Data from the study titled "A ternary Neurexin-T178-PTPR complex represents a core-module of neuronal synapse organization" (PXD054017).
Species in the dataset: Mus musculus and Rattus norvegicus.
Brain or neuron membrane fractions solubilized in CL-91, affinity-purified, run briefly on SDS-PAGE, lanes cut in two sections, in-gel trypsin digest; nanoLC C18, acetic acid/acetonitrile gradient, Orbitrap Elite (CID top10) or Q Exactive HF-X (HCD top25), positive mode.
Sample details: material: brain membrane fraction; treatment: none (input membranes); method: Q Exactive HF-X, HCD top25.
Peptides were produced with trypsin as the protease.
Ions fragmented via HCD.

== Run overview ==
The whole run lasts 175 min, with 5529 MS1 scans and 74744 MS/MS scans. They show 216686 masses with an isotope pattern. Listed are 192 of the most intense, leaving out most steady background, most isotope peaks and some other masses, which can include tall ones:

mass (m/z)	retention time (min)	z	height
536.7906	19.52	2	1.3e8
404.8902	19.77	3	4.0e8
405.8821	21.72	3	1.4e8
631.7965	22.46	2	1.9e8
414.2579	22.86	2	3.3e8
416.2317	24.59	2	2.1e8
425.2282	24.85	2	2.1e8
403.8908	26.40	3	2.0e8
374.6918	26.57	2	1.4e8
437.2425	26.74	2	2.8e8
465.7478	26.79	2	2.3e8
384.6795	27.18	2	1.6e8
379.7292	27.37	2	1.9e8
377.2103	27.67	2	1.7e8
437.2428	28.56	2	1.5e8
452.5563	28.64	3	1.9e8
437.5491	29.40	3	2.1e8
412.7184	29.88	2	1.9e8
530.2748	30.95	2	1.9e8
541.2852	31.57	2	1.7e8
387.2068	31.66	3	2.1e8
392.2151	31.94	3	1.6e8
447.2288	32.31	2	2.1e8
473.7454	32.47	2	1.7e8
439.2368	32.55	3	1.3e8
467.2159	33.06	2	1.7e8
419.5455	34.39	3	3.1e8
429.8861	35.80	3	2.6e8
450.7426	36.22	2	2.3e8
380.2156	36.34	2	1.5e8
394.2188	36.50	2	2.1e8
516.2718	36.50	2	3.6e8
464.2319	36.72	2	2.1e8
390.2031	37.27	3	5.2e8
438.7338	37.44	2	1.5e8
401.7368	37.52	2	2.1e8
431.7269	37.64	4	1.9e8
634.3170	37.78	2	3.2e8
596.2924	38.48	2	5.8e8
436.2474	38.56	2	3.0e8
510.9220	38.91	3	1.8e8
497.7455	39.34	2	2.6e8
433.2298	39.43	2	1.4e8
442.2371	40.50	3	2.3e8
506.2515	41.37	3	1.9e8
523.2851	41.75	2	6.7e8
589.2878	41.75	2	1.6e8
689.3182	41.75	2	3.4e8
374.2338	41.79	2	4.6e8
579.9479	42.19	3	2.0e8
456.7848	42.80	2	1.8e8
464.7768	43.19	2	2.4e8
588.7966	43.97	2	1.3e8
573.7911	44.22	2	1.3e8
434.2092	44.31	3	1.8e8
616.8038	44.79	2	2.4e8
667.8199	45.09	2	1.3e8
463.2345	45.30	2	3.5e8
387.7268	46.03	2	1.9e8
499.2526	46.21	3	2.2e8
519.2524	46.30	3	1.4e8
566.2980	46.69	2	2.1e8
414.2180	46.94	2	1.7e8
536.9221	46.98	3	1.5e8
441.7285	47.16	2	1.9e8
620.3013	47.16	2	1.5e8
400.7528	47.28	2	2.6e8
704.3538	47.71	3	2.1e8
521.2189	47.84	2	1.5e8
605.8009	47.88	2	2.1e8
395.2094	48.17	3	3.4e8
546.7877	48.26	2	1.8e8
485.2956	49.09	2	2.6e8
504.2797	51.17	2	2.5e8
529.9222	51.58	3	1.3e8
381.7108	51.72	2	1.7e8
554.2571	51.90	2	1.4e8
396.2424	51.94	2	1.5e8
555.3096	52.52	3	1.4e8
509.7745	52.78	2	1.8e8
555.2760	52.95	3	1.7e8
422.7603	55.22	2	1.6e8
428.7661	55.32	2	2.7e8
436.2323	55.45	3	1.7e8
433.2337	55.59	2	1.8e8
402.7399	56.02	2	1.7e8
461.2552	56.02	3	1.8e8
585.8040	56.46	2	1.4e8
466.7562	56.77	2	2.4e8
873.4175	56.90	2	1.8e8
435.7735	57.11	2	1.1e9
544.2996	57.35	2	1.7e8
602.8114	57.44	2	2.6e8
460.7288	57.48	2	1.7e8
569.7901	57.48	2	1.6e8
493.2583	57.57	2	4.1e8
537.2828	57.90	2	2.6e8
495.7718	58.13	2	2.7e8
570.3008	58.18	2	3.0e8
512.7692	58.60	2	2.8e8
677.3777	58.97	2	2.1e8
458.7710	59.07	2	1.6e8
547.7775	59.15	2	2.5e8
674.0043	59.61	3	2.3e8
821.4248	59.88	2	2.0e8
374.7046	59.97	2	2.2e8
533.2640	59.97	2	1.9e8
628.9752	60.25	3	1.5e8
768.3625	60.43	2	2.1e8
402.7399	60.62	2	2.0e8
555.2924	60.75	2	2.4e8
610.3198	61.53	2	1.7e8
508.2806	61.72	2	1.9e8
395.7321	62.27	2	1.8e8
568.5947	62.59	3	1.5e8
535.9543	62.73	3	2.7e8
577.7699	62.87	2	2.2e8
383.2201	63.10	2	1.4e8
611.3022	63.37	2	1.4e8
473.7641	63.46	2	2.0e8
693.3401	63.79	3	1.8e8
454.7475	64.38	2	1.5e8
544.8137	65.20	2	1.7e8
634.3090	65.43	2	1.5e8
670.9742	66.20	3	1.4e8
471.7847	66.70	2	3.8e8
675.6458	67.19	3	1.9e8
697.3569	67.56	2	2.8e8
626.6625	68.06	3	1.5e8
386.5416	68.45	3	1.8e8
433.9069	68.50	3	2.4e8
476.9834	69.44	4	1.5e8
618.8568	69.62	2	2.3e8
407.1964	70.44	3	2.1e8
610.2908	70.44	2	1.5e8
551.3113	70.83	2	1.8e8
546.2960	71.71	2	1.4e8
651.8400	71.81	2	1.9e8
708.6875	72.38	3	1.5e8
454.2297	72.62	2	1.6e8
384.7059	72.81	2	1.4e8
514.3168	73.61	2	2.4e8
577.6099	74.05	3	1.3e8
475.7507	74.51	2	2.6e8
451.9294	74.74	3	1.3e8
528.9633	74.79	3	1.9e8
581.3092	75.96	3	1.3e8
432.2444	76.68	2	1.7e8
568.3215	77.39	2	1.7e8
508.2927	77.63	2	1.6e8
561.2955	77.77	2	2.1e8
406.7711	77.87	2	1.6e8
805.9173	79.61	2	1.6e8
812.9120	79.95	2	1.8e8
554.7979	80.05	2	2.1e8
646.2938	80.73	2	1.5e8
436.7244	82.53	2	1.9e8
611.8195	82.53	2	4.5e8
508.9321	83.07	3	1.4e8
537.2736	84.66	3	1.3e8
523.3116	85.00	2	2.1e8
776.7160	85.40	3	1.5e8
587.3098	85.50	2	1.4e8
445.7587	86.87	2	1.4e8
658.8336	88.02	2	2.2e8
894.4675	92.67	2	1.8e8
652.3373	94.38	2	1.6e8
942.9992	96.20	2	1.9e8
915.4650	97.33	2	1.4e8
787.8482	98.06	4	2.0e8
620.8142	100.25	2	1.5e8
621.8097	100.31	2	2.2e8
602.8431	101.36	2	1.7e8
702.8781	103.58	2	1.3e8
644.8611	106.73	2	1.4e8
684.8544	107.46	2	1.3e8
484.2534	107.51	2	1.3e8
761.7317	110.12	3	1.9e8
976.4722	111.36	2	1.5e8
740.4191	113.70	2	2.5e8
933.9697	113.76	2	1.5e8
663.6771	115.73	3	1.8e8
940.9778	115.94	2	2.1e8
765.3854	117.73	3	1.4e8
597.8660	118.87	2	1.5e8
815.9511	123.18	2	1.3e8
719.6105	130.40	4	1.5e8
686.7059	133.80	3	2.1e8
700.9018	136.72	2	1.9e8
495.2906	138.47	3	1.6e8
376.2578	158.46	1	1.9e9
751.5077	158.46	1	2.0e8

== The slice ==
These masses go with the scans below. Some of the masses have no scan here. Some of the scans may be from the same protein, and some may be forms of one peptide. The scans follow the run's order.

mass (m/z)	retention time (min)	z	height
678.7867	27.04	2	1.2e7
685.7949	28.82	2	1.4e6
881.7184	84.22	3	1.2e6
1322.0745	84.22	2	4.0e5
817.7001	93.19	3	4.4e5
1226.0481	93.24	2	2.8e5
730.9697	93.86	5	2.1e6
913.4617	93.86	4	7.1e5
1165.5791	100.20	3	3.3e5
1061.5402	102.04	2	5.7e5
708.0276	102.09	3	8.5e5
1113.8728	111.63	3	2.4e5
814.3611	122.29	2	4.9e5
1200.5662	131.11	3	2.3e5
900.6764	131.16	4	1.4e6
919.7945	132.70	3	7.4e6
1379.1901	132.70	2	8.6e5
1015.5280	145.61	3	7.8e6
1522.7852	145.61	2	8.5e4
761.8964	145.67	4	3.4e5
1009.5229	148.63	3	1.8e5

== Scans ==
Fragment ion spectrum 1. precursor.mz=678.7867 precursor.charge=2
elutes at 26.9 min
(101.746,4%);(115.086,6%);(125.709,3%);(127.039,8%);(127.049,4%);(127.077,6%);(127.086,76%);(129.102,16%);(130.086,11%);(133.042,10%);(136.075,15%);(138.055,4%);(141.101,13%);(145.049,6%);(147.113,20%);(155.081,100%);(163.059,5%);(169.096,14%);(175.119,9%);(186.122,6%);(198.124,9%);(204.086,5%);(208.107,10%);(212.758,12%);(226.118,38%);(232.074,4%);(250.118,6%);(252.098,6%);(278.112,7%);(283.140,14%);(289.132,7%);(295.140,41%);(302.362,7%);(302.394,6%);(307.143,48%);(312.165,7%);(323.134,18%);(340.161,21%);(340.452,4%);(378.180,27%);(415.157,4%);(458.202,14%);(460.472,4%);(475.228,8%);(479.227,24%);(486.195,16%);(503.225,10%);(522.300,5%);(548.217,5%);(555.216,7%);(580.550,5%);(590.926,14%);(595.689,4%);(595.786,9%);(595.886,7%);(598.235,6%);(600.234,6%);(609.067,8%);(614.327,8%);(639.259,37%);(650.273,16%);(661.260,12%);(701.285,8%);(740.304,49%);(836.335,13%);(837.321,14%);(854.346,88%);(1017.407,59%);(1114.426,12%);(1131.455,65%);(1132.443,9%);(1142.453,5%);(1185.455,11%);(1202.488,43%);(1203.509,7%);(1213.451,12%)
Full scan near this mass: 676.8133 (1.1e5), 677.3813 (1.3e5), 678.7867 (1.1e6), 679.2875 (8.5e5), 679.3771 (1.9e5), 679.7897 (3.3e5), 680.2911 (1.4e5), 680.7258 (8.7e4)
Assignment: GPANYNTC[Carbamidomethyl]TAC[Carbamidomethyl]K, almost certain, 99%
Peak labels: 127.086: a2+, 129.102: y1-H2O+, 130.086: y1-NH3+, 133.042: imm(C(cam)), 136.075: imm(Y), 141.101: PA-CO internal, 147.113: y1+, 155.081: b2+, 169.096: PA internal, 198.124: a3+, 208.107: b3-H2O+, 226.118: b3+, 232.074: AC[Carbamidomethyl] internal, 250.118: NY-CO internal, 278.112: NY internal, 283.140: PAN internal, 289.132: y2-H2O+, 307.143: y2+, 312.165: a4+, 323.134: b4-NH3+, 340.161: b4+, 378.180: y3+, 475.228: a5+, 479.227: y4+, 486.195: b5-NH3+, 503.225: b5+, 600.234: b6-NH3+, 639.259: y5+, 650.273: y11++, 701.285: b7-NH3+, 740.304: y6+, 836.335: y7-H2O+, 837.321: y7-NH3+, 854.346: y7+, 1017.407: y8+, 1114.426: y9-NH3+, 1131.455: y9+, 1132.443: y9+ M+1, 1185.455: y10-NH3+, 1202.488: y10+, 1203.509: y10+ M+1

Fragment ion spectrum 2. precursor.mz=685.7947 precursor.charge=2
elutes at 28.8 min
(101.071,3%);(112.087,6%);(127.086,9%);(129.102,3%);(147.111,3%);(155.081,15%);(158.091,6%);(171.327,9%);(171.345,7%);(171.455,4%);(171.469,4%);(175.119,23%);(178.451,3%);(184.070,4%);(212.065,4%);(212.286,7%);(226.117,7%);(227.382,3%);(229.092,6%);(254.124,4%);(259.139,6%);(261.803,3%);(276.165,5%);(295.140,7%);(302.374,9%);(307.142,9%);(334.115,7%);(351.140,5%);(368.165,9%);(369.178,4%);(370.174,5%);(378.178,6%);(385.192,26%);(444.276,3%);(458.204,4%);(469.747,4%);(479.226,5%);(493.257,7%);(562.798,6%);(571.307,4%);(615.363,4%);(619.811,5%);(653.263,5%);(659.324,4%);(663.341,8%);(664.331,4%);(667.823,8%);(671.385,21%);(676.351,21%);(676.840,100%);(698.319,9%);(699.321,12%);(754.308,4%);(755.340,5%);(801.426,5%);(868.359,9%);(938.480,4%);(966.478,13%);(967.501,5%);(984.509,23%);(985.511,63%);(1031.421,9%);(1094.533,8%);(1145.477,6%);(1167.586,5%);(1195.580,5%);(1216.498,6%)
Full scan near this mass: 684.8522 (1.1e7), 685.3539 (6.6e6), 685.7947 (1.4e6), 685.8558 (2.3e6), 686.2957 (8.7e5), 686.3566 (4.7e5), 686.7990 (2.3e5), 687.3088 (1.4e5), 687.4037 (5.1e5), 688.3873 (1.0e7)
Assignment: GPANYNTC[Propionamide]TAC[Carbamidomethyl]K, about even, 40%; else another sequence or form, about even, 60%
Peak labels: 127.086: a2+, 129.102: y1-H2O+, 147.111: y1+, 155.081: b2+, 226.117: b3+, 307.142: y2+, 378.178: y3+, 479.226: y4+, 653.263: y5+, 754.308: y6+, 868.359: y7+, 1031.421: y8+, 1145.477: y9+, 1216.498: y10+

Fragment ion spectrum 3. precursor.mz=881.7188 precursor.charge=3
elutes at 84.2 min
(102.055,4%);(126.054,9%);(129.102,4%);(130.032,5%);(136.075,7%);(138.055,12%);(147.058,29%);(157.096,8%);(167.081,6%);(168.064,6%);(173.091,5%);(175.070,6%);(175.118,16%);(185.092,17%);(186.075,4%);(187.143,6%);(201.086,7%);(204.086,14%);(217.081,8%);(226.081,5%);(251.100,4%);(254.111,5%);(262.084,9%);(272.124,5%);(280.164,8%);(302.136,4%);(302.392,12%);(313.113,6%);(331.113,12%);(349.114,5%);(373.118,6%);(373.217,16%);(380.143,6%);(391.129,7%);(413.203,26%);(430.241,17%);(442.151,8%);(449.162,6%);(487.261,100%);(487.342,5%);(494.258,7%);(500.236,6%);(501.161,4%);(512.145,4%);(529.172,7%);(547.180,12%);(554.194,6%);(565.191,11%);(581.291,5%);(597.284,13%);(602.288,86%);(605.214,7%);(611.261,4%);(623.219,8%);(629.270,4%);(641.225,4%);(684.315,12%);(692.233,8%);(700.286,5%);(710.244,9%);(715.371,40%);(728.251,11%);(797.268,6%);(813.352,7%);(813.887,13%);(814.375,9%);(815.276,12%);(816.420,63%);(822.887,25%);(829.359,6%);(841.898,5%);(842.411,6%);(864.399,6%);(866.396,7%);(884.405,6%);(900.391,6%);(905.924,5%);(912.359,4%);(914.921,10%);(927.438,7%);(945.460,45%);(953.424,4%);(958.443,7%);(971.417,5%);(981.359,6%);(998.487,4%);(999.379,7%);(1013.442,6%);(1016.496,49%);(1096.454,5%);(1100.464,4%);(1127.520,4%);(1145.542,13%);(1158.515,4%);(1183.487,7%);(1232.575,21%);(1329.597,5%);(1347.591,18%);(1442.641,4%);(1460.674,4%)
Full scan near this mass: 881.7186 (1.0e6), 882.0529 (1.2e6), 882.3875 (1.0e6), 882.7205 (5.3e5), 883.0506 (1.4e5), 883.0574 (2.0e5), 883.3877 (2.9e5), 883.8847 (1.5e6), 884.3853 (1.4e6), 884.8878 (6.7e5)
Assignment: SSC[Propionamide]SEYSPSPSLDSEAETLDGGPTR, highly likely, 90%
Peak labels: 102.055: imm(E), 136.075: imm(Y), 157.096: SP-CO internal, 167.081: SP-H2O internal, 173.091: EA-CO internal, 175.070: b2+, 175.118: y1+, 185.092: SP internal, 201.086: EA internal, 217.081: SE internal, 251.100: YS internal, 254.111: SPS-H2O internal, 262.084: SC[Propionamide] internal, 272.124: SPS internal, 302.136: AET internal, 349.114: b3+, 373.118: C[Propionamide]SE-H2O internal, 373.217: y3+, 380.143: SEY internal, 391.129: C[Propionamide]SE internal, 413.203: PSLD internal, 430.241: y4+, 487.261: y5+, 500.236: y10-NH3++, 547.180: b5-H2O+, 554.194: C[Propionamide]SEY internal, 565.191: b5+, 597.284: PSPSLD internal, 602.288: y6+, 629.270: PSLDSE internal, 710.244: b6-H2O+, 715.371: y7+, 728.251: b6+, 797.268: b7-H2O+, 813.887: y16-H2O++, 814.375: y16-NH3++, 815.276: b7+, 816.420: y8+, 822.887: y16++, 866.396: y17++, 905.924: y18-H2O++, 914.921: y18++, 927.438: y9-H2O+, 945.460: y9+, 958.443: y19++, 981.359: b9-H2O+, 998.487: y10-H2O+, 999.379: b9+, 1016.496: y10+, 1127.520: y11-H2O+, 1145.542: y11+, 1232.575: y12+, 1329.597: y13-H2O+, 1347.591: y13+, 1460.674: y14+

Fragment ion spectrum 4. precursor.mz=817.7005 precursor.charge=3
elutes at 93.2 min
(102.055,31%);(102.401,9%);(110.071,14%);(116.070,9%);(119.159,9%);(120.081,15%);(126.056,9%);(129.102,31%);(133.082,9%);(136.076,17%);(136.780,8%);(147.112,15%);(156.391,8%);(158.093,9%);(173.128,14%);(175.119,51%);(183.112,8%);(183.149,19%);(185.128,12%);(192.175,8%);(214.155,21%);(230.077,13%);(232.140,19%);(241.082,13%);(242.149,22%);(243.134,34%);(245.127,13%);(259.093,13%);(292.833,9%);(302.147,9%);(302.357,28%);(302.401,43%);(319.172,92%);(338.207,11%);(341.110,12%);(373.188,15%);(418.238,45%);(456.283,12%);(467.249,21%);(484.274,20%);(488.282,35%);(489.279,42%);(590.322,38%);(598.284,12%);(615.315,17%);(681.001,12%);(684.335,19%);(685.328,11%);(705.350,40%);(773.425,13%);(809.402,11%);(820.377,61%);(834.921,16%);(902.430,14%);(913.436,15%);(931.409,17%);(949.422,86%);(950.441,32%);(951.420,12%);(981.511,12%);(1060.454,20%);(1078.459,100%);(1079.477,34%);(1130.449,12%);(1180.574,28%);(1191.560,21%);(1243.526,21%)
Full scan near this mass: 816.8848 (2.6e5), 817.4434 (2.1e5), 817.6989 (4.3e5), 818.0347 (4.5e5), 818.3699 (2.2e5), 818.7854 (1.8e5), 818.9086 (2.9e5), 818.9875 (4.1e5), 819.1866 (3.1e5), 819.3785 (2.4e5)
Assignment: QILEMSAEEDNLEEDDTAVSGR, almost certain, 99%
Peak labels: 102.055: imm(E), 158.093: y1-NH3+, 175.119: y1+, 214.155: a2+, 230.077: DN internal, 232.140: y2+, 241.082: EE-H2O internal, 242.149: b2+, 243.134: LE internal, 259.093: EE internal, 302.147: y3-NH3+, 319.172: y3+, 338.207: b3-NH3+, 418.238: y4+, 456.283: a4+, 467.249: b4-NH3+, 484.274: b4+, 489.279: y5+, 590.322: y6+, 598.284: b5-NH3+, 615.315: b5+, 684.335: b6-H2O+, 685.328: b6-NH3+, 705.350: y7+, 820.377: y8+, 902.430: b8+, 931.409: y9-H2O+, 949.422: y9+, 950.441: y9+ M+1, 1060.454: y10-H2O+, 1078.459: y10+, 1079.477: y10+ M+1, 1191.560: y11+, 1243.526: b11-NH3+

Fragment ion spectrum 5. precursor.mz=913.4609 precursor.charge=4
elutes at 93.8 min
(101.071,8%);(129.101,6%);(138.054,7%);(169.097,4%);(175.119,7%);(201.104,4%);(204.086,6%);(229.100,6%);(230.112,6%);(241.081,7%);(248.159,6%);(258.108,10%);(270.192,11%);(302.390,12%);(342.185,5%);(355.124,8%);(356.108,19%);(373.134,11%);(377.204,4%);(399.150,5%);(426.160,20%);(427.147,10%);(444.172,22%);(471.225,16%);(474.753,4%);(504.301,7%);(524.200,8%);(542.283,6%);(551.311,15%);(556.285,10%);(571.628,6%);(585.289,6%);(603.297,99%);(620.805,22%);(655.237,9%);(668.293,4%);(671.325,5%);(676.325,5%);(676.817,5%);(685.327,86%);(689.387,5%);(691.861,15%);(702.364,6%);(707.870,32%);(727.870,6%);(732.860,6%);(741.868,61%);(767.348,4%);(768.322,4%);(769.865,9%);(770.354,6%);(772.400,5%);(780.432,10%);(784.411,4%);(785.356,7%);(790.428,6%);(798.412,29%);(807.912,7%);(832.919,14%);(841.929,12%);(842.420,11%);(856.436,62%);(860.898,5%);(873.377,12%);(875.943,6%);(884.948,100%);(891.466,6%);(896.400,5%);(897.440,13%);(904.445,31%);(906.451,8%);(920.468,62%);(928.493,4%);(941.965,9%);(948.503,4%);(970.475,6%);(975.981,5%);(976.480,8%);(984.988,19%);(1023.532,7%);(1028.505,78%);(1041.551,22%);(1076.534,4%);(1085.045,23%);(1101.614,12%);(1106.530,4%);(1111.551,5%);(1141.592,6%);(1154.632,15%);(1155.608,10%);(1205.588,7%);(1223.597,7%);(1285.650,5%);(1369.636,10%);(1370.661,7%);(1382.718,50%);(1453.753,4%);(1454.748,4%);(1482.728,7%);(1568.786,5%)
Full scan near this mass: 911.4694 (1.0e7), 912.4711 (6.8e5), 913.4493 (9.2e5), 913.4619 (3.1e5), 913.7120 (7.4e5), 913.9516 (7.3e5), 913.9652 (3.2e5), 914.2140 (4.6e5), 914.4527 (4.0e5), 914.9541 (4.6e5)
Assignment: RLPHNATTGYEELLSEAGPAEPTDSSGALQGGLRR, almost certain, 99%
Peak labels: 101.071: imm(Q), 169.097: PA internal, 175.119: y1+, 270.192: b2+, 474.753: b9++, 504.301: b4+, 551.311: y11++, 556.285: b10++, 620.805: b11++, 676.325: b12-H2O++, 676.817: b12-NH3++, 685.327: b12++, 689.387: b6+, 707.870: y14++, 732.860: b13-H2O++, 741.868: b13++, 772.400: y15++, 790.428: b7+, 798.412: b14++, 807.912: y16++, 832.919: b15-H2O++, 841.929: b15++, 842.420: b15++ M+1, 856.436: y17++, 875.943: y18-H2O++, 884.948: y18++, 897.440: b16-H2O++, 906.451: b16++, 920.468: y19++, 941.965: b17++, 948.503: b9+, 970.475: b18++, 975.981: y20-H2O++, 976.480: y20-NH3++, 984.988: y20++, 1028.505: y21++, 1076.534: y22-NH3++, 1085.045: y22++, 1101.614: y11+, 1111.551: b10+, 1141.592: y23++, 1369.636: b12+, 1370.661: b12+ M+1, 1454.748: a13+, 1482.728: b13+
Another precursor seems to contribute: QEDAPMIEPLVPEETK, 2+, precursor 913.45. Ions: 248.159: y2+, 258.108: b2+, 373.134: b3+, 377.204: y3+, 444.172: b4+, 603.297: y5+, 702.364: y6+, 785.356: b7+, 1041.551: y9+, 1154.632: y10+, 1223.597: b11+, 1382.718: y12+, 1453.753: y13+, 1568.786: y14+

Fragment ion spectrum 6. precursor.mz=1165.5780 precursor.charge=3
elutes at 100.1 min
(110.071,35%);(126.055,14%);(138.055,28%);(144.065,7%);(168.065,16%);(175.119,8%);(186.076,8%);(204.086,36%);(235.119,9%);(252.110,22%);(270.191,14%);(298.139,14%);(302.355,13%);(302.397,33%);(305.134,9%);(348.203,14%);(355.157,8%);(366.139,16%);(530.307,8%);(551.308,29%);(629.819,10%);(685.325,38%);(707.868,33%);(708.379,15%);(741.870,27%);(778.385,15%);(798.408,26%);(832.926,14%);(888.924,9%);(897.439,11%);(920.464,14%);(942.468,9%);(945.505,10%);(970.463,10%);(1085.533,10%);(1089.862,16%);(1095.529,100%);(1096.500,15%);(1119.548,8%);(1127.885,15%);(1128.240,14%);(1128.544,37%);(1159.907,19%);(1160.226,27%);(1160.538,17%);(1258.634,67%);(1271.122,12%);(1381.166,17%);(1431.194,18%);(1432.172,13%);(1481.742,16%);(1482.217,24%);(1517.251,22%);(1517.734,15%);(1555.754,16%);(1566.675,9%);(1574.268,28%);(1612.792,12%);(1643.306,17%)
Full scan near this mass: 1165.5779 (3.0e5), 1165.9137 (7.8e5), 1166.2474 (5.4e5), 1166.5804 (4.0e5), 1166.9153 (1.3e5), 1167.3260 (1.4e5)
Against scan 5, the neutral mass is about 156.10 Da lighter. Recurring here: that scan's b2+, b12++, b13++, b14++ and y1+. Shifted by that mass, divided by the ion's charge: scan 5's y11+ to 945.505 (y10+ here), y14++ to 629.819 (y13++ here), y17++ to 778.385 (y16++ here).
Assignment: RLPHNATTGYEELLSEAGPAEPTDSSGALQGGLR, highly likely, 90%
Peak labels: 110.071: imm(H), 175.119: y1+, 270.191: b2+, 298.139: PAE internal, 348.203: LPH internal, 355.157: EAGP internal, 530.307: y5+, 629.819: y13++, 685.325: b12++, 741.870: b13++, 778.385: y16++, 798.408: b14++, 832.926: b15-H2O++, 897.439: b16-H2O++, 945.505: y10+, 1119.548: y23-NH3++, 1258.634: y13+, 1555.754: y16+, 1612.792: y17+

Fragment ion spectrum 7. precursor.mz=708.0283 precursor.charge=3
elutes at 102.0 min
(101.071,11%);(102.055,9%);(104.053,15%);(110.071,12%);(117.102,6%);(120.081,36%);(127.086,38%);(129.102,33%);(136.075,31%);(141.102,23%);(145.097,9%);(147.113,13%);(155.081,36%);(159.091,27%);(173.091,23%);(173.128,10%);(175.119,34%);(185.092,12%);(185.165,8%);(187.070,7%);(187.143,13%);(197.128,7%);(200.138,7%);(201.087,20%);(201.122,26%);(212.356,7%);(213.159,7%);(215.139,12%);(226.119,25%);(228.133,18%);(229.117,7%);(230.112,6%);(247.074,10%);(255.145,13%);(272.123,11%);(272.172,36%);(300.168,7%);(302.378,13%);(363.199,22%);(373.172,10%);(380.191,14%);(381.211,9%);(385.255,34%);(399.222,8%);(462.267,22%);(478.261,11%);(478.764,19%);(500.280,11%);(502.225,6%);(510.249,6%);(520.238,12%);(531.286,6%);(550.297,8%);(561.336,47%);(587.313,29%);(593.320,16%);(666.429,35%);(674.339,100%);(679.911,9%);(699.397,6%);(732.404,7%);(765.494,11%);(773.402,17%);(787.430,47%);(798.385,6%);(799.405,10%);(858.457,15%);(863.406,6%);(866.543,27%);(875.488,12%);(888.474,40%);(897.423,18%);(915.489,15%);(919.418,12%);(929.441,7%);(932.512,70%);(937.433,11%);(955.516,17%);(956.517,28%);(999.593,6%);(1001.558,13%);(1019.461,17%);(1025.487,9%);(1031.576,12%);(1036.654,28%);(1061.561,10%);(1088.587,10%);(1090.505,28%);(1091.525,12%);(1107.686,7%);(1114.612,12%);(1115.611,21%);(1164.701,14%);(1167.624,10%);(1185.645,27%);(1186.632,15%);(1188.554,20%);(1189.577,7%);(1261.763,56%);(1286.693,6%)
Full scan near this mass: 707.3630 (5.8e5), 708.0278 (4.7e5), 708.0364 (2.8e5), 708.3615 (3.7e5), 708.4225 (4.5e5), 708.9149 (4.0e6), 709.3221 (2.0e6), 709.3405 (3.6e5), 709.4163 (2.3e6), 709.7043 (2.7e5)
Assignment: ATAEFSTQTPSLTLSSDIPR, almost certain, 99%
Peak labels: 101.071: imm(Q), 102.055: imm(E), 120.081: imm(F), 145.097: a2+, 155.081: b2-H2O+, 173.091: b2+, 175.119: y1+, 226.119: b3-H2O+, 255.145: y2-NH3+, 272.172: y2+, 373.172: b4+, 385.255: y3+, 399.222: TPSL internal, 500.280: y4+, 502.225: b5-H2O+, 520.238: b5+, 587.313: y5+, 593.320: y11++, 674.339: y6+, 787.430: y7+, 888.474: y8+, 919.418: b9-H2O+, 937.433: b9+, 1001.558: y9+, 1088.587: y10+, 1167.624: y11-H2O+, 1185.645: y11+, 1186.632: y11+ M+1, 1286.693: y12+
Another precursor seems to contribute: GPPGAGLTVPPALLR, 2+, precursor 708.42. Ions: 380.191: b5+, 550.297: b7+, 666.429: y6+, 765.494: y7+, 866.543: y8+, 1036.654: y10+, 1107.686: y11+, 1164.701: y12+, 1261.763: y13+

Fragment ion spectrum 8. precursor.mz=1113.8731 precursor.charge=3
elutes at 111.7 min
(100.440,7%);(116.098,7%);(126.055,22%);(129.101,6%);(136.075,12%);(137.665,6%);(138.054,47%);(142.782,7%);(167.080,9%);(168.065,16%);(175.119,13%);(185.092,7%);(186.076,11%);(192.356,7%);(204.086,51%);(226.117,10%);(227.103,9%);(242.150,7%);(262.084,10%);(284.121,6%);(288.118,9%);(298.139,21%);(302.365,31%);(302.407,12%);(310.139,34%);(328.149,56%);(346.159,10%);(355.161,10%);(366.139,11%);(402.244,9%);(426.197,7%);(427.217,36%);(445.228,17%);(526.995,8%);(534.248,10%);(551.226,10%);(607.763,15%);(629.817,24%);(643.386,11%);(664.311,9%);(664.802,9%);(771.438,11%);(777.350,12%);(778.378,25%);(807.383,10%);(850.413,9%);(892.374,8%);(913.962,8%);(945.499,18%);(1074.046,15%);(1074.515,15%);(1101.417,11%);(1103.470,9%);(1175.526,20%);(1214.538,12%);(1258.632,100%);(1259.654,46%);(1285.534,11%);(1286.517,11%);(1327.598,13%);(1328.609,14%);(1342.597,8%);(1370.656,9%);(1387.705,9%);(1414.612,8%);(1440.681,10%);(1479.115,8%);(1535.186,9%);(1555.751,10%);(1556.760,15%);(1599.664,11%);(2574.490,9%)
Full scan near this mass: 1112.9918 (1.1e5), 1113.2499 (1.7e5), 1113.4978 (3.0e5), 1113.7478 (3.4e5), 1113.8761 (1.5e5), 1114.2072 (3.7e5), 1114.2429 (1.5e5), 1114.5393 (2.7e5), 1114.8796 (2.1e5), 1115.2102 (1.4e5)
Relative to scan 6, the neutral mass is about 155.11 Da lighter. The peaks in common include that scan's y1+, y10+, y13+, y13++, y16+ and y16++. Moved by the same mass, divided by the ion's charge: that scan's b12++ to 607.763 (b11++ here), b13++ to 664.311 (b12++ here).
Assignment: LPHN[Deamidated]ATTGYEELLSEAGPAEPTDSSGALQGGLR, more likely than not, 80%; else another sequence or form, less likely, 20%
Peak labels: 136.075: imm(Y), 175.119: y1+, 226.117: AGP internal, 242.150: GAL internal, 288.118: N[Deamidated]AT internal, 298.139: PAE internal, 310.139: EPT-H2O internal, 328.149: EPT internal, 355.161: EAGP internal, 402.244: y4+, 534.248: b5+, 607.763: b11++, 629.817: y13++, 643.386: y6+, 664.311: b12++, 664.802: b12++ M+1, 771.438: y8+, 778.378: y16++, 945.499: y10+, 1214.538: b11+, 1258.632: y13+, 1259.654: y13+ M+1, 1327.598: b12+, 1328.609: b12+ M+1, 1370.656: y14-NH3+, 1440.681: b13+, 1555.751: y16+, 1556.760: y16+ M+1

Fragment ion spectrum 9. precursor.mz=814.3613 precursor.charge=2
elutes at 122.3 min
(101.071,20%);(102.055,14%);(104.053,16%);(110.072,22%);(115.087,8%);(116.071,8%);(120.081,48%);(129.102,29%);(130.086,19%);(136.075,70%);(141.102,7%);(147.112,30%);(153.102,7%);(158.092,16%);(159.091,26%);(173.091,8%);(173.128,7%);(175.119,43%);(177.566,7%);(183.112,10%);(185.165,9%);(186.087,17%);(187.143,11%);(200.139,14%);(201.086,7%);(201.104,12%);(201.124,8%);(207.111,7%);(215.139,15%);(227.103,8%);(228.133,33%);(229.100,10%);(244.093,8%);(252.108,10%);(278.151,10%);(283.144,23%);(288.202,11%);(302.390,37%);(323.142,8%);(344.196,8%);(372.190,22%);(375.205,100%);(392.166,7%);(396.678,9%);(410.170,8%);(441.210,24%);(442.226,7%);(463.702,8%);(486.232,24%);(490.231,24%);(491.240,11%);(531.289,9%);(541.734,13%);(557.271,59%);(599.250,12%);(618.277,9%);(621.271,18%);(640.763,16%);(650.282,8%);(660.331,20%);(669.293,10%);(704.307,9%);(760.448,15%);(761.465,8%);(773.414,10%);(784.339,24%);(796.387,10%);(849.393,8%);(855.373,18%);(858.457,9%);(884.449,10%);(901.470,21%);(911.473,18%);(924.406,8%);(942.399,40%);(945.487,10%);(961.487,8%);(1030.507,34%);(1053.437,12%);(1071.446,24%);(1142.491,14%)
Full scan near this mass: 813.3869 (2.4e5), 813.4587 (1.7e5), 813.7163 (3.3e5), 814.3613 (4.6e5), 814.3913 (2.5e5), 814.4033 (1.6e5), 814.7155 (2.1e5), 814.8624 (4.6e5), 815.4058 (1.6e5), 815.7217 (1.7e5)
Assignment: [Gln->pyro-Glu]-QFLNAESAYMDPMK, almost certain, 99%
Peak labels: 101.071: imm(Q), 102.055: imm(E), 104.053: imm(M), 120.081: imm(F), 129.102: y1-H2O+, 130.086: y1-NH3+, 136.075: imm(Y), 147.112: y1+, 158.092: NA-CO internal, 173.091: AE-CO internal, 186.087: NA internal, 200.139: LN-CO internal, 201.086: AE internal, 201.104: PM-CO internal, 228.133: LN internal, 229.100: PM internal, 278.151: y2+, 344.196: a3+, 372.190: b3+, 375.205: y3+, 486.232: b4+, 490.231: y4+, 491.240: y4+ M+1, 557.271: b5+, 621.271: y5+, 669.293: b6-NH3+, 784.339: y6+, 855.373: y7+, 924.406: y8-H2O+, 942.399: y8+, 1053.437: y9-H2O+, 1071.446: y9+, 1142.491: y10+

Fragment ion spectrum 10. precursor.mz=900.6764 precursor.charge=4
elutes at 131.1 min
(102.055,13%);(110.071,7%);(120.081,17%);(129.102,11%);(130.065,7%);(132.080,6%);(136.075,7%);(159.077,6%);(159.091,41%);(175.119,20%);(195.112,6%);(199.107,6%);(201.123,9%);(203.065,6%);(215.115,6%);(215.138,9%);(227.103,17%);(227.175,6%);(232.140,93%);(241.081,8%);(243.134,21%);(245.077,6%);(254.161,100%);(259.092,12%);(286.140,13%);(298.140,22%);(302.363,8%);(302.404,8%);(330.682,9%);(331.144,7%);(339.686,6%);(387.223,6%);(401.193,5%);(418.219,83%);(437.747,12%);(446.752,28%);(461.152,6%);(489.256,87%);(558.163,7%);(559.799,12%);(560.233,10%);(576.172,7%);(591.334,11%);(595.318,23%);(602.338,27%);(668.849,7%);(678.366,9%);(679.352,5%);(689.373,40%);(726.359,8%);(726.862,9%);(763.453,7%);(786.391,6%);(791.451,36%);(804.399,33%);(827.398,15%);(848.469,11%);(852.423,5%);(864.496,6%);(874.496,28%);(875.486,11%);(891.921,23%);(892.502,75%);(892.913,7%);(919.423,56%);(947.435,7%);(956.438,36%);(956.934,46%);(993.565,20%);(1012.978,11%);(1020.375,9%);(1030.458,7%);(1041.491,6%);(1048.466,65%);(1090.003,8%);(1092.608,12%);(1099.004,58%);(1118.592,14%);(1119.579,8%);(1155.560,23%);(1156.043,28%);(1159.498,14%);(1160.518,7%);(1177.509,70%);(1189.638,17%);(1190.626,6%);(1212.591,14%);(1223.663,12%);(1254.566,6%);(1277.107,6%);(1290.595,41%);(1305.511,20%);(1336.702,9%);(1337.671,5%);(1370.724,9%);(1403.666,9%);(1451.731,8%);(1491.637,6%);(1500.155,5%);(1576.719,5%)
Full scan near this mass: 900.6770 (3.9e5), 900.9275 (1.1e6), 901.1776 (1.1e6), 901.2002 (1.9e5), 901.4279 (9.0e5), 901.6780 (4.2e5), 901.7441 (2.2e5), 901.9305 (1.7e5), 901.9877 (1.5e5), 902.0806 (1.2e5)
Assignment: RPHSLSITPEAFDSDEELGDILEEDDSLAWGR, almost certain, 99%
Peak labels: 102.055: imm(E), 110.071: imm(H), 120.081: imm(F), 159.091: imm(W), 175.119: y1+, 199.107: TP internal, 201.123: SL internal, 203.065: DS internal, 215.115: y2-NH3+, 215.138: IT internal, 227.103: PE internal, 227.175: IL internal, 232.140: y2+, 241.081: EE-H2O internal, 243.134: EL internal, 245.077: DE internal, 254.161: b2+, 259.092: EE internal, 286.140: LGD internal, 298.140: PEA internal, 330.682: b6-H2O++, 339.686: b6++, 387.223: b7-H2O++, 401.193: y3-NH3+, 418.219: y3+, 437.747: b8-H2O++, 446.752: b8++, 461.152: SDEE internal, 489.256: y4+, 559.799: b10++, 560.233: PEAFD internal, 591.334: b5+, 595.318: b11++, 602.338: y5+, 668.849: b12++, 678.366: b6+, 689.373: y6+, 726.359: b13++, 726.862: b13++ M+1, 763.453: a7+, 786.391: y7-H2O+, 791.451: b7+, 804.399: y7+, 827.398: b15++, 864.496: a8+, 874.496: b8-H2O+, 875.486: b8-H2O+ M+1, 891.921: b16++, 892.502: b8+, 919.423: y8+, 947.435: b17-H2O++, 956.438: b17++, 956.934: b17++ M+1, 1012.978: b18++, 1030.458: y9-H2O+, 1041.491: b19++, 1048.466: y9+, 1090.003: b20-H2O++, 1099.004: b20++, 1118.592: b10+, 1119.579: b10+ M+1, 1155.560: b21++, 1156.043: b21++ M+1, 1159.498: y10-H2O+, 1160.518: y10-H2O+ M+1, 1177.509: y10+, 1189.638: b11+, 1190.626: b11+ M+1, 1290.595: y11+, 1336.702: b12+, 1403.666: y12+, 1451.731: b13+

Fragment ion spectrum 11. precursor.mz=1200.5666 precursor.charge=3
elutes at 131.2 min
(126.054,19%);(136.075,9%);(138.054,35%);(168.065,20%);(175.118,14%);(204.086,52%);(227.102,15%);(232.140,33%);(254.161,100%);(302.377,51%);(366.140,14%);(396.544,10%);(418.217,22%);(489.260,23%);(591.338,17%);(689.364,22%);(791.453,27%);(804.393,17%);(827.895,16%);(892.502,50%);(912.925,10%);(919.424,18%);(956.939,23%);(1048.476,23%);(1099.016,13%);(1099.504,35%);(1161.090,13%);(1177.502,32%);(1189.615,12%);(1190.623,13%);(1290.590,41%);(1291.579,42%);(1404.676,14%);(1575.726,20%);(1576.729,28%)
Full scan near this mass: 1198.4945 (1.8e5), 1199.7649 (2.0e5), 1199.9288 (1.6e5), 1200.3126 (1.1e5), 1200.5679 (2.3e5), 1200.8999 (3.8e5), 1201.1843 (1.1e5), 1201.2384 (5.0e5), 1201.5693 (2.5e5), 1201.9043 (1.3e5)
The same neutral mass as scan 10, in a different charge state and at about the same time. Shared peaks include that scan's y3+, y4+, y6+, y7+, y8+, y9+, y10+ and y11+.
Assignment: RPHSLSITPEAFDSDEELGDILEEDDSLAWGR, almost certain, 99%
Peak labels: 175.118: y1+, 227.102: PE internal, 232.140: y2+, 254.161: b2+, 418.217: y3+, 489.260: y4+, 591.338: b5+, 689.364: y6+, 791.453: b7+, 804.393: y7+, 892.502: b8+, 919.424: y8+, 1048.476: y9+, 1099.016: b20++, 1177.502: y10+, 1189.615: b11+, 1190.623: b11+ M+1, 1290.590: y11+, 1291.579: y11+ M+1, 1575.726: y14+, 1576.729: y14+ M+1

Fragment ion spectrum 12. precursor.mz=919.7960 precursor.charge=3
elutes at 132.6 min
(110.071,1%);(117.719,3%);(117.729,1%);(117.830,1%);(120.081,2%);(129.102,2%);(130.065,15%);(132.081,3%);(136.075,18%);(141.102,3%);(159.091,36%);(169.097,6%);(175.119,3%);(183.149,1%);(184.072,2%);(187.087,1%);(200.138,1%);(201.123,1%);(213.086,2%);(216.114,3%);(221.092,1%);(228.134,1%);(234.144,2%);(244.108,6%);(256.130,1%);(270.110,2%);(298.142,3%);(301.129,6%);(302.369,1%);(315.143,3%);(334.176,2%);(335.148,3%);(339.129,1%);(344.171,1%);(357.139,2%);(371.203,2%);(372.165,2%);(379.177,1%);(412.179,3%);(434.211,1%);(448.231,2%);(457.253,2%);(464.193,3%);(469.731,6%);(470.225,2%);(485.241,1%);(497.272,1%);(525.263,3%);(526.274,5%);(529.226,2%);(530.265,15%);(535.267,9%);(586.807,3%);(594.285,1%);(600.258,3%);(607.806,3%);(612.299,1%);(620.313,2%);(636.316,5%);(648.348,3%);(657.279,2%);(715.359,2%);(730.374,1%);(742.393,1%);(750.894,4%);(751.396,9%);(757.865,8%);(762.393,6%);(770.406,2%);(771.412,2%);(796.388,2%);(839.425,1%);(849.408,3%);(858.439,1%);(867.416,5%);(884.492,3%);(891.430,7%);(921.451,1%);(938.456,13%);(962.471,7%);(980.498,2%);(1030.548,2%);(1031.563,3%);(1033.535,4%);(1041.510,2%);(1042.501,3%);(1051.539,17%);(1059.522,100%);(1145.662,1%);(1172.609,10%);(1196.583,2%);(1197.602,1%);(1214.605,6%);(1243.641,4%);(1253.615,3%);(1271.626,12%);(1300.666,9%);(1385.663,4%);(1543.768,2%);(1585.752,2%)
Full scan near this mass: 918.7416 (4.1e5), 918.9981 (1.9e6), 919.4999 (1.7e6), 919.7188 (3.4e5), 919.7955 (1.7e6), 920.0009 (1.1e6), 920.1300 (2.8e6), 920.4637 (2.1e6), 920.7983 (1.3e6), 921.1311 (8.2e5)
Assignment: APSAGTDGPLALYGWGALPAENISLC[Carbamidomethyl]R, almost certain, 98%
Peak labels: 136.075: imm(Y), 141.102: a2+, 159.091: imm(W), 169.097: b2+, 175.119: y1+, 201.123: IS internal, 216.114: GW-CO internal, 221.092: YG internal, 228.134: a3+, 244.108: GW internal, 256.130: b3+, 270.110: DGP internal, 298.142: PAE internal, 301.129: GWG internal, 315.143: WGA internal, 334.176: LYG internal, 335.148: y2+, 372.165: GWGA internal, 412.179: PAEN internal, 448.231: y3+, 464.193: YGWG internal, 525.263: PAENI internal, 529.226: PSAGTD internal, 530.265: y9++, 535.267: y4+, 586.807: y10++, 600.258: b7+, 612.299: PAENIS internal, 648.348: y5+, 657.279: b8+, 762.393: y6+, 839.425: a10+, 849.408: b10-H2O+, 867.416: b10+, 891.430: y7+, 938.456: b11+, 962.471: y8+, 1033.535: b12-H2O+, 1041.510: y9-H2O+, 1042.501: y9-NH3+, 1051.539: b12+, 1059.522: y9+, 1172.609: y10+, 1196.583: b13-H2O+, 1197.602: b13-H2O+ M+1, 1214.605: b13+, 1243.641: y11+, 1253.615: b14-H2O+, 1271.626: b14+, 1300.666: y12+, 1543.768: y14+, 1585.752: b17+

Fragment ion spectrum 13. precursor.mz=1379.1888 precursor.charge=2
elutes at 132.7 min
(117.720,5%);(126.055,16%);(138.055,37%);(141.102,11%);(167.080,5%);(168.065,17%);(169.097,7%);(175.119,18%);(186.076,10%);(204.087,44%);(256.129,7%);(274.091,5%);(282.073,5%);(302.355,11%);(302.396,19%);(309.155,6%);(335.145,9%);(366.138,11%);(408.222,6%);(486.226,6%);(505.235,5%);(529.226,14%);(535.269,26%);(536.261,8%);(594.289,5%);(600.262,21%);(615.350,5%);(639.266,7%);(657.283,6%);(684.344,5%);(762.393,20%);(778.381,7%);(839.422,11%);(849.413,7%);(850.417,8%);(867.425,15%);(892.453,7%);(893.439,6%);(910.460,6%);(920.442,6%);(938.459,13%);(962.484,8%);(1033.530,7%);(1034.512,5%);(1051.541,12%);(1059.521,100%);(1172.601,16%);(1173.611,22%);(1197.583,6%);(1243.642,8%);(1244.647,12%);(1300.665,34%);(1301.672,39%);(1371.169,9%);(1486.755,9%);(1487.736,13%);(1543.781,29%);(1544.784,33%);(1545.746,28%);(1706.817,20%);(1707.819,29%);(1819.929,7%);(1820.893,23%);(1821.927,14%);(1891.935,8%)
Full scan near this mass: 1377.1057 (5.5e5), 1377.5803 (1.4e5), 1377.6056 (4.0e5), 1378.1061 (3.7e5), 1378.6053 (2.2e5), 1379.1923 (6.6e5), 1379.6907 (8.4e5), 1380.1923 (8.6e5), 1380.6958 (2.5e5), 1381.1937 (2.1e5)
Same neutral mass as scan 12, in a different charge state and at about the same time. The peaks in common include that scan's y4+, y6+, y8+, y9+, y10+, y11+, y12+ and y14+.
Assignment: APSAGTDGPLALYGWGALPAENISLC[Carbamidomethyl]R, almost certain, 99%
Peak labels: 141.102: a2+, 169.097: b2+, 175.119: y1+, 256.129: b3+, 309.155: b4-H2O+, 335.145: y2+, 529.226: PSAGTD internal, 535.269: y4+, 600.262: b7+, 615.350: PLALYG internal, 639.266: b8-H2O+, 657.283: b8+, 762.393: y6+, 839.422: a10+, 849.413: b10-H2O+, 850.417: b10-H2O+ M+1, 867.425: b10+, 910.460: y16++, 920.442: b11-H2O+, 938.459: b11+, 962.484: y8+, 1033.530: b12-H2O+, 1051.541: b12+, 1059.521: y9+, 1172.601: y10+, 1173.611: y10+ M+1, 1243.642: y11+, 1244.647: y11+ M+1, 1300.665: y12+, 1301.672: y12+ M+1, 1486.755: y13+, 1487.736: y13+ M+1, 1543.781: y14+, 1544.784: y14+ M+1, 1706.817: y15+, 1707.819: y15+ M+1, 1819.929: y16+

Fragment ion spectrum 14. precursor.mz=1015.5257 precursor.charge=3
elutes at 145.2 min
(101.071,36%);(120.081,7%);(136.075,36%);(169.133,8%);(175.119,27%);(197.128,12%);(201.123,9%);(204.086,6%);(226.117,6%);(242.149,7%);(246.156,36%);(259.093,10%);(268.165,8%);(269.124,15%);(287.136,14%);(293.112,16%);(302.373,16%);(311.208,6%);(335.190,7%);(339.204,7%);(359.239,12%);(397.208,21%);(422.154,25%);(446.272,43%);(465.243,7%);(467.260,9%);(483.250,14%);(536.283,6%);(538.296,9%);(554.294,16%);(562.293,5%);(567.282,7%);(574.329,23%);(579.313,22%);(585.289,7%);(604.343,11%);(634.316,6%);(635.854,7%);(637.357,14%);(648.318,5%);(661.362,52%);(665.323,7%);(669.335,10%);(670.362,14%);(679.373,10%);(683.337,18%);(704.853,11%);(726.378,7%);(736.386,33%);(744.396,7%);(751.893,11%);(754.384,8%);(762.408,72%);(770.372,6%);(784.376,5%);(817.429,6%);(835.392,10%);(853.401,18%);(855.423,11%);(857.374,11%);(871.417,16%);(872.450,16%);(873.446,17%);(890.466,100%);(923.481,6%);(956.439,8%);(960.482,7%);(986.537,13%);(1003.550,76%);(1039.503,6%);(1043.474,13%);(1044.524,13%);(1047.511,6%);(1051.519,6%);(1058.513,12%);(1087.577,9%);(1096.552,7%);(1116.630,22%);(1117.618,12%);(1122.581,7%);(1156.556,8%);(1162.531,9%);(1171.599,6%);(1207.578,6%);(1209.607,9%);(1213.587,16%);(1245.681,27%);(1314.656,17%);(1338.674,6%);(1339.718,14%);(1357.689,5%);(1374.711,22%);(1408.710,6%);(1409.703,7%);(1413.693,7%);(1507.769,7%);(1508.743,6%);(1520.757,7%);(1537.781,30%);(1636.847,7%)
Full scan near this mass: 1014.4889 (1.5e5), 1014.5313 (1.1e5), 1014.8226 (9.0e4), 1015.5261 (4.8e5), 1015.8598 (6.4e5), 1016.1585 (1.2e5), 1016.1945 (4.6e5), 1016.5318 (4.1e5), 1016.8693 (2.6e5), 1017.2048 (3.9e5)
Assignment: ASQPVAESTPAGLGAAVYEEILQTSQSIAR, almost certain, 99%
Peak labels: 101.071: imm(Q), 136.075: imm(Y), 169.133: PV-CO internal, 175.119: y1+, 197.128: PV internal, 201.123: SI internal, 226.117: QP internal, 242.149: LQ internal, 246.156: y2+, 259.093: EE internal, 268.165: PVA internal, 269.124: b3-H2O+, 287.136: b3+, 293.112: YE internal, 339.204: PAGL internal, 359.239: y3+, 397.208: PVAE internal, 422.154: YEE internal, 446.272: y4+, 465.243: b5-H2O+, 467.260: PAGLGA internal, 483.250: b5+, 536.283: b6-H2O+, 554.294: b6+, 574.329: y5+, 585.289: PVAEST internal, 661.362: y6+, 665.323: b7-H2O+, 683.337: b7+, 744.396: y7-H2O+, 762.408: y7+, 770.372: b8+, 853.401: b9-H2O+, 871.417: b9+, 872.450: y8-H2O+, 873.446: y8-NH3+, 890.466: y8+, 986.537: y9-NH3+, 1003.550: y9+, 1039.503: b11+, 1087.577: y21++, 1116.630: y10+, 1117.618: y10+ M+1, 1209.607: b13+, 1245.681: y11+, 1357.689: y12-NH3+, 1374.711: y12+, 1408.710: b16+, 1409.703: b16+ M+1, 1507.769: b17+, 1520.757: y13-NH3+, 1537.781: y13+, 1636.847: y14+

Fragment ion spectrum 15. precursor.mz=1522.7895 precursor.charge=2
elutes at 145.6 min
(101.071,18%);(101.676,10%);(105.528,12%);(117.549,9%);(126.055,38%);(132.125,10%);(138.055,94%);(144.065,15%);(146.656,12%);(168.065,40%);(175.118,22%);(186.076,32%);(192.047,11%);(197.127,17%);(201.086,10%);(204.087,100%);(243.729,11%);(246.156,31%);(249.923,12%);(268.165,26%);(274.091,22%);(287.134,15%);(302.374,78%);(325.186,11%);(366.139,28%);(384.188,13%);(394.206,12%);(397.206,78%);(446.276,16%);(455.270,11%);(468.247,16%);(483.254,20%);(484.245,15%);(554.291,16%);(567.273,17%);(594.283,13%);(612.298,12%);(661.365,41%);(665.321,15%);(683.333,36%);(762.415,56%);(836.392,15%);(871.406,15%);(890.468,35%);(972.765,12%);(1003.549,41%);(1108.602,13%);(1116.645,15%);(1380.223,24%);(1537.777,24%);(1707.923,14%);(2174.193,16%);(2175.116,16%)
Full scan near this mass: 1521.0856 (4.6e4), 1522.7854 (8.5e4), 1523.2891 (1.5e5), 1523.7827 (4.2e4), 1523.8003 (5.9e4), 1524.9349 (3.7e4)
The same neutral mass as scan 14, at another charge and at about the same time. Recurring here: that scan's y2+, y4+, y6+, y7+, y8+, y9+, y10+ and y13+.
Assignment: ASQPVAESTPAGLGAAVYEEILQTSQSIAR, highly likely, 90%
Peak labels: 101.071: imm(Q), 175.118: y1+, 246.156: y2+, 268.165: PVA internal, 287.134: b3+, 325.186: QPV internal, 384.188: b4+, 397.206: PVAE internal, 446.276: y4+, 483.254: b5+, 484.245: PVAES internal, 554.291: b6+, 661.365: y6+, 665.321: b7-H2O+, 683.333: b7+, 762.415: y7+, 871.406: b9+, 890.468: y8+, 1003.549: y9+, 1116.645: y10+, 1537.777: y13+, 1707.923: y15+, 2174.193: y21+

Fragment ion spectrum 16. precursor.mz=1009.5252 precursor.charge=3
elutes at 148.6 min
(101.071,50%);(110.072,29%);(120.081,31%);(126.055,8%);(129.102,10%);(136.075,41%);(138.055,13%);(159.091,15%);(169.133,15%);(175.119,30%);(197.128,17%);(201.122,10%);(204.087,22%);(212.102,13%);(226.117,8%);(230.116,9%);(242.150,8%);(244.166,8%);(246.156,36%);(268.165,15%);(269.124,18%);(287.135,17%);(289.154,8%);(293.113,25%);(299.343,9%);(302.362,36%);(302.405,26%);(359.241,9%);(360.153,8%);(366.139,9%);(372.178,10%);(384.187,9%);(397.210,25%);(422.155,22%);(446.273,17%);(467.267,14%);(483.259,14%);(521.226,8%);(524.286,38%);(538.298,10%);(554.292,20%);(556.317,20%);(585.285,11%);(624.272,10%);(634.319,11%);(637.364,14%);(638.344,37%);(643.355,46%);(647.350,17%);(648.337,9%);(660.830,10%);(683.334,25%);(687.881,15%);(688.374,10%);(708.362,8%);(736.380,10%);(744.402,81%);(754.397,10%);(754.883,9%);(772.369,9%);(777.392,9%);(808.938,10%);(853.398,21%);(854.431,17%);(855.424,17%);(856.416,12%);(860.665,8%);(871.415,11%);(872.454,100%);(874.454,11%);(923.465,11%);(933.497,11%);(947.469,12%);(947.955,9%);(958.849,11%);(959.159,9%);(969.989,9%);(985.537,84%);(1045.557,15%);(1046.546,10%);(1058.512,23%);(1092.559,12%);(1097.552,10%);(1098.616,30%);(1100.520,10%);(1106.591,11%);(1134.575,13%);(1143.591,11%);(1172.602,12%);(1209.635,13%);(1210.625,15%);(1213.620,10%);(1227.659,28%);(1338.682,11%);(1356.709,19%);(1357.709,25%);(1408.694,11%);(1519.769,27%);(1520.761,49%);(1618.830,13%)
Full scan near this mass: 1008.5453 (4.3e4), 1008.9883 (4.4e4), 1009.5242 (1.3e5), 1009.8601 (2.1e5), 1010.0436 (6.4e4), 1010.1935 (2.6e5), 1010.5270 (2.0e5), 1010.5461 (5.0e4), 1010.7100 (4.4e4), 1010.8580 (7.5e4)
Assignment: unidentified

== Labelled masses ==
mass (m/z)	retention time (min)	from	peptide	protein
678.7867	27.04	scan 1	GPANYNTC[Carbamidomethyl]TAC[Carbamidomethyl]K	Bsn
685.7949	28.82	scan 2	GPANYNTC[Propionamide]TAC[Carbamidomethyl]K (only a guess)	Bsn, if the peptide is right
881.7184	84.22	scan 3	SSC[Propionamide]SEYSPSPSLDSEAETLDGGPTR	Bsn
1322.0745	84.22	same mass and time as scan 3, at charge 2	SSC[Propionamide]SEYSPSPSLDSEAETLDGGPTR	Bsn
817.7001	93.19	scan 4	QILEMSAEEDNLEEDDTAVSGR	Bsn
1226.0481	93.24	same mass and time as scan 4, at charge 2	QILEMSAEEDNLEEDDTAVSGR	Bsn
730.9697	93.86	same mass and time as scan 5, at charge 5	RLPHNATTGYEELLSEAGPAEPTDSSGALQGGLRR	Bsn
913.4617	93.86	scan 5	RLPHNATTGYEELLSEAGPAEPTDSSGALQGGLRR	Bsn
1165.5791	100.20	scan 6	RLPHNATTGYEELLSEAGPAEPTDSSGALQGGLR	Bsn
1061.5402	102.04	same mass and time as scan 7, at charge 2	ATAEFSTQTPSLTLSSDIPR	Bsn
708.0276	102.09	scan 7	ATAEFSTQTPSLTLSSDIPR	Bsn
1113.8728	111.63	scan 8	LPHN[Deamidated]ATTGYEELLSEAGPAEPTDSSGALQGGLR (uncertain)	Bsn, if the peptide is right
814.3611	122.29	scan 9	[Gln->pyro-Glu]-QFLNAESAYMDPMK	Bsn
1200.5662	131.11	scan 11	RPHSLSITPEAFDSDEELGDILEEDDSLAWGR	Bsn
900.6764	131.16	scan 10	RPHSLSITPEAFDSDEELGDILEEDDSLAWGR	Bsn
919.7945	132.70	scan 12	APSAGTDGPLALYGWGALPAENISLC[Carbamidomethyl]R	Bsn
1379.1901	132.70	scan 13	APSAGTDGPLALYGWGALPAENISLC[Carbamidomethyl]R	Bsn
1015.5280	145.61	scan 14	ASQPVAESTPAGLGAAVYEEILQTSQSIAR	Bsn
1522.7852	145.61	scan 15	ASQPVAESTPAGLGAAVYEEILQTSQSIAR	Bsn
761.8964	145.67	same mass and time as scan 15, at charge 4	ASQPVAESTPAGLGAAVYEEILQTSQSIAR	Bsn
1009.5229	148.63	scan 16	unknown	-

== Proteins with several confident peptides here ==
- Scans 1, 3, 4, 5, 6, 7, 9, 10, 11, 12, 13, 14 and 15: 10 peptides of Protein bassoon (Bsn, O88737). These scans cover residues 477-488, 776-807, 860-881, 906-940, 1131-1155, 1251-1280, 1300-1313, 1505-1524 and 1621-1647 of its 3942 residues. Scans 2 and 8 may belong here too.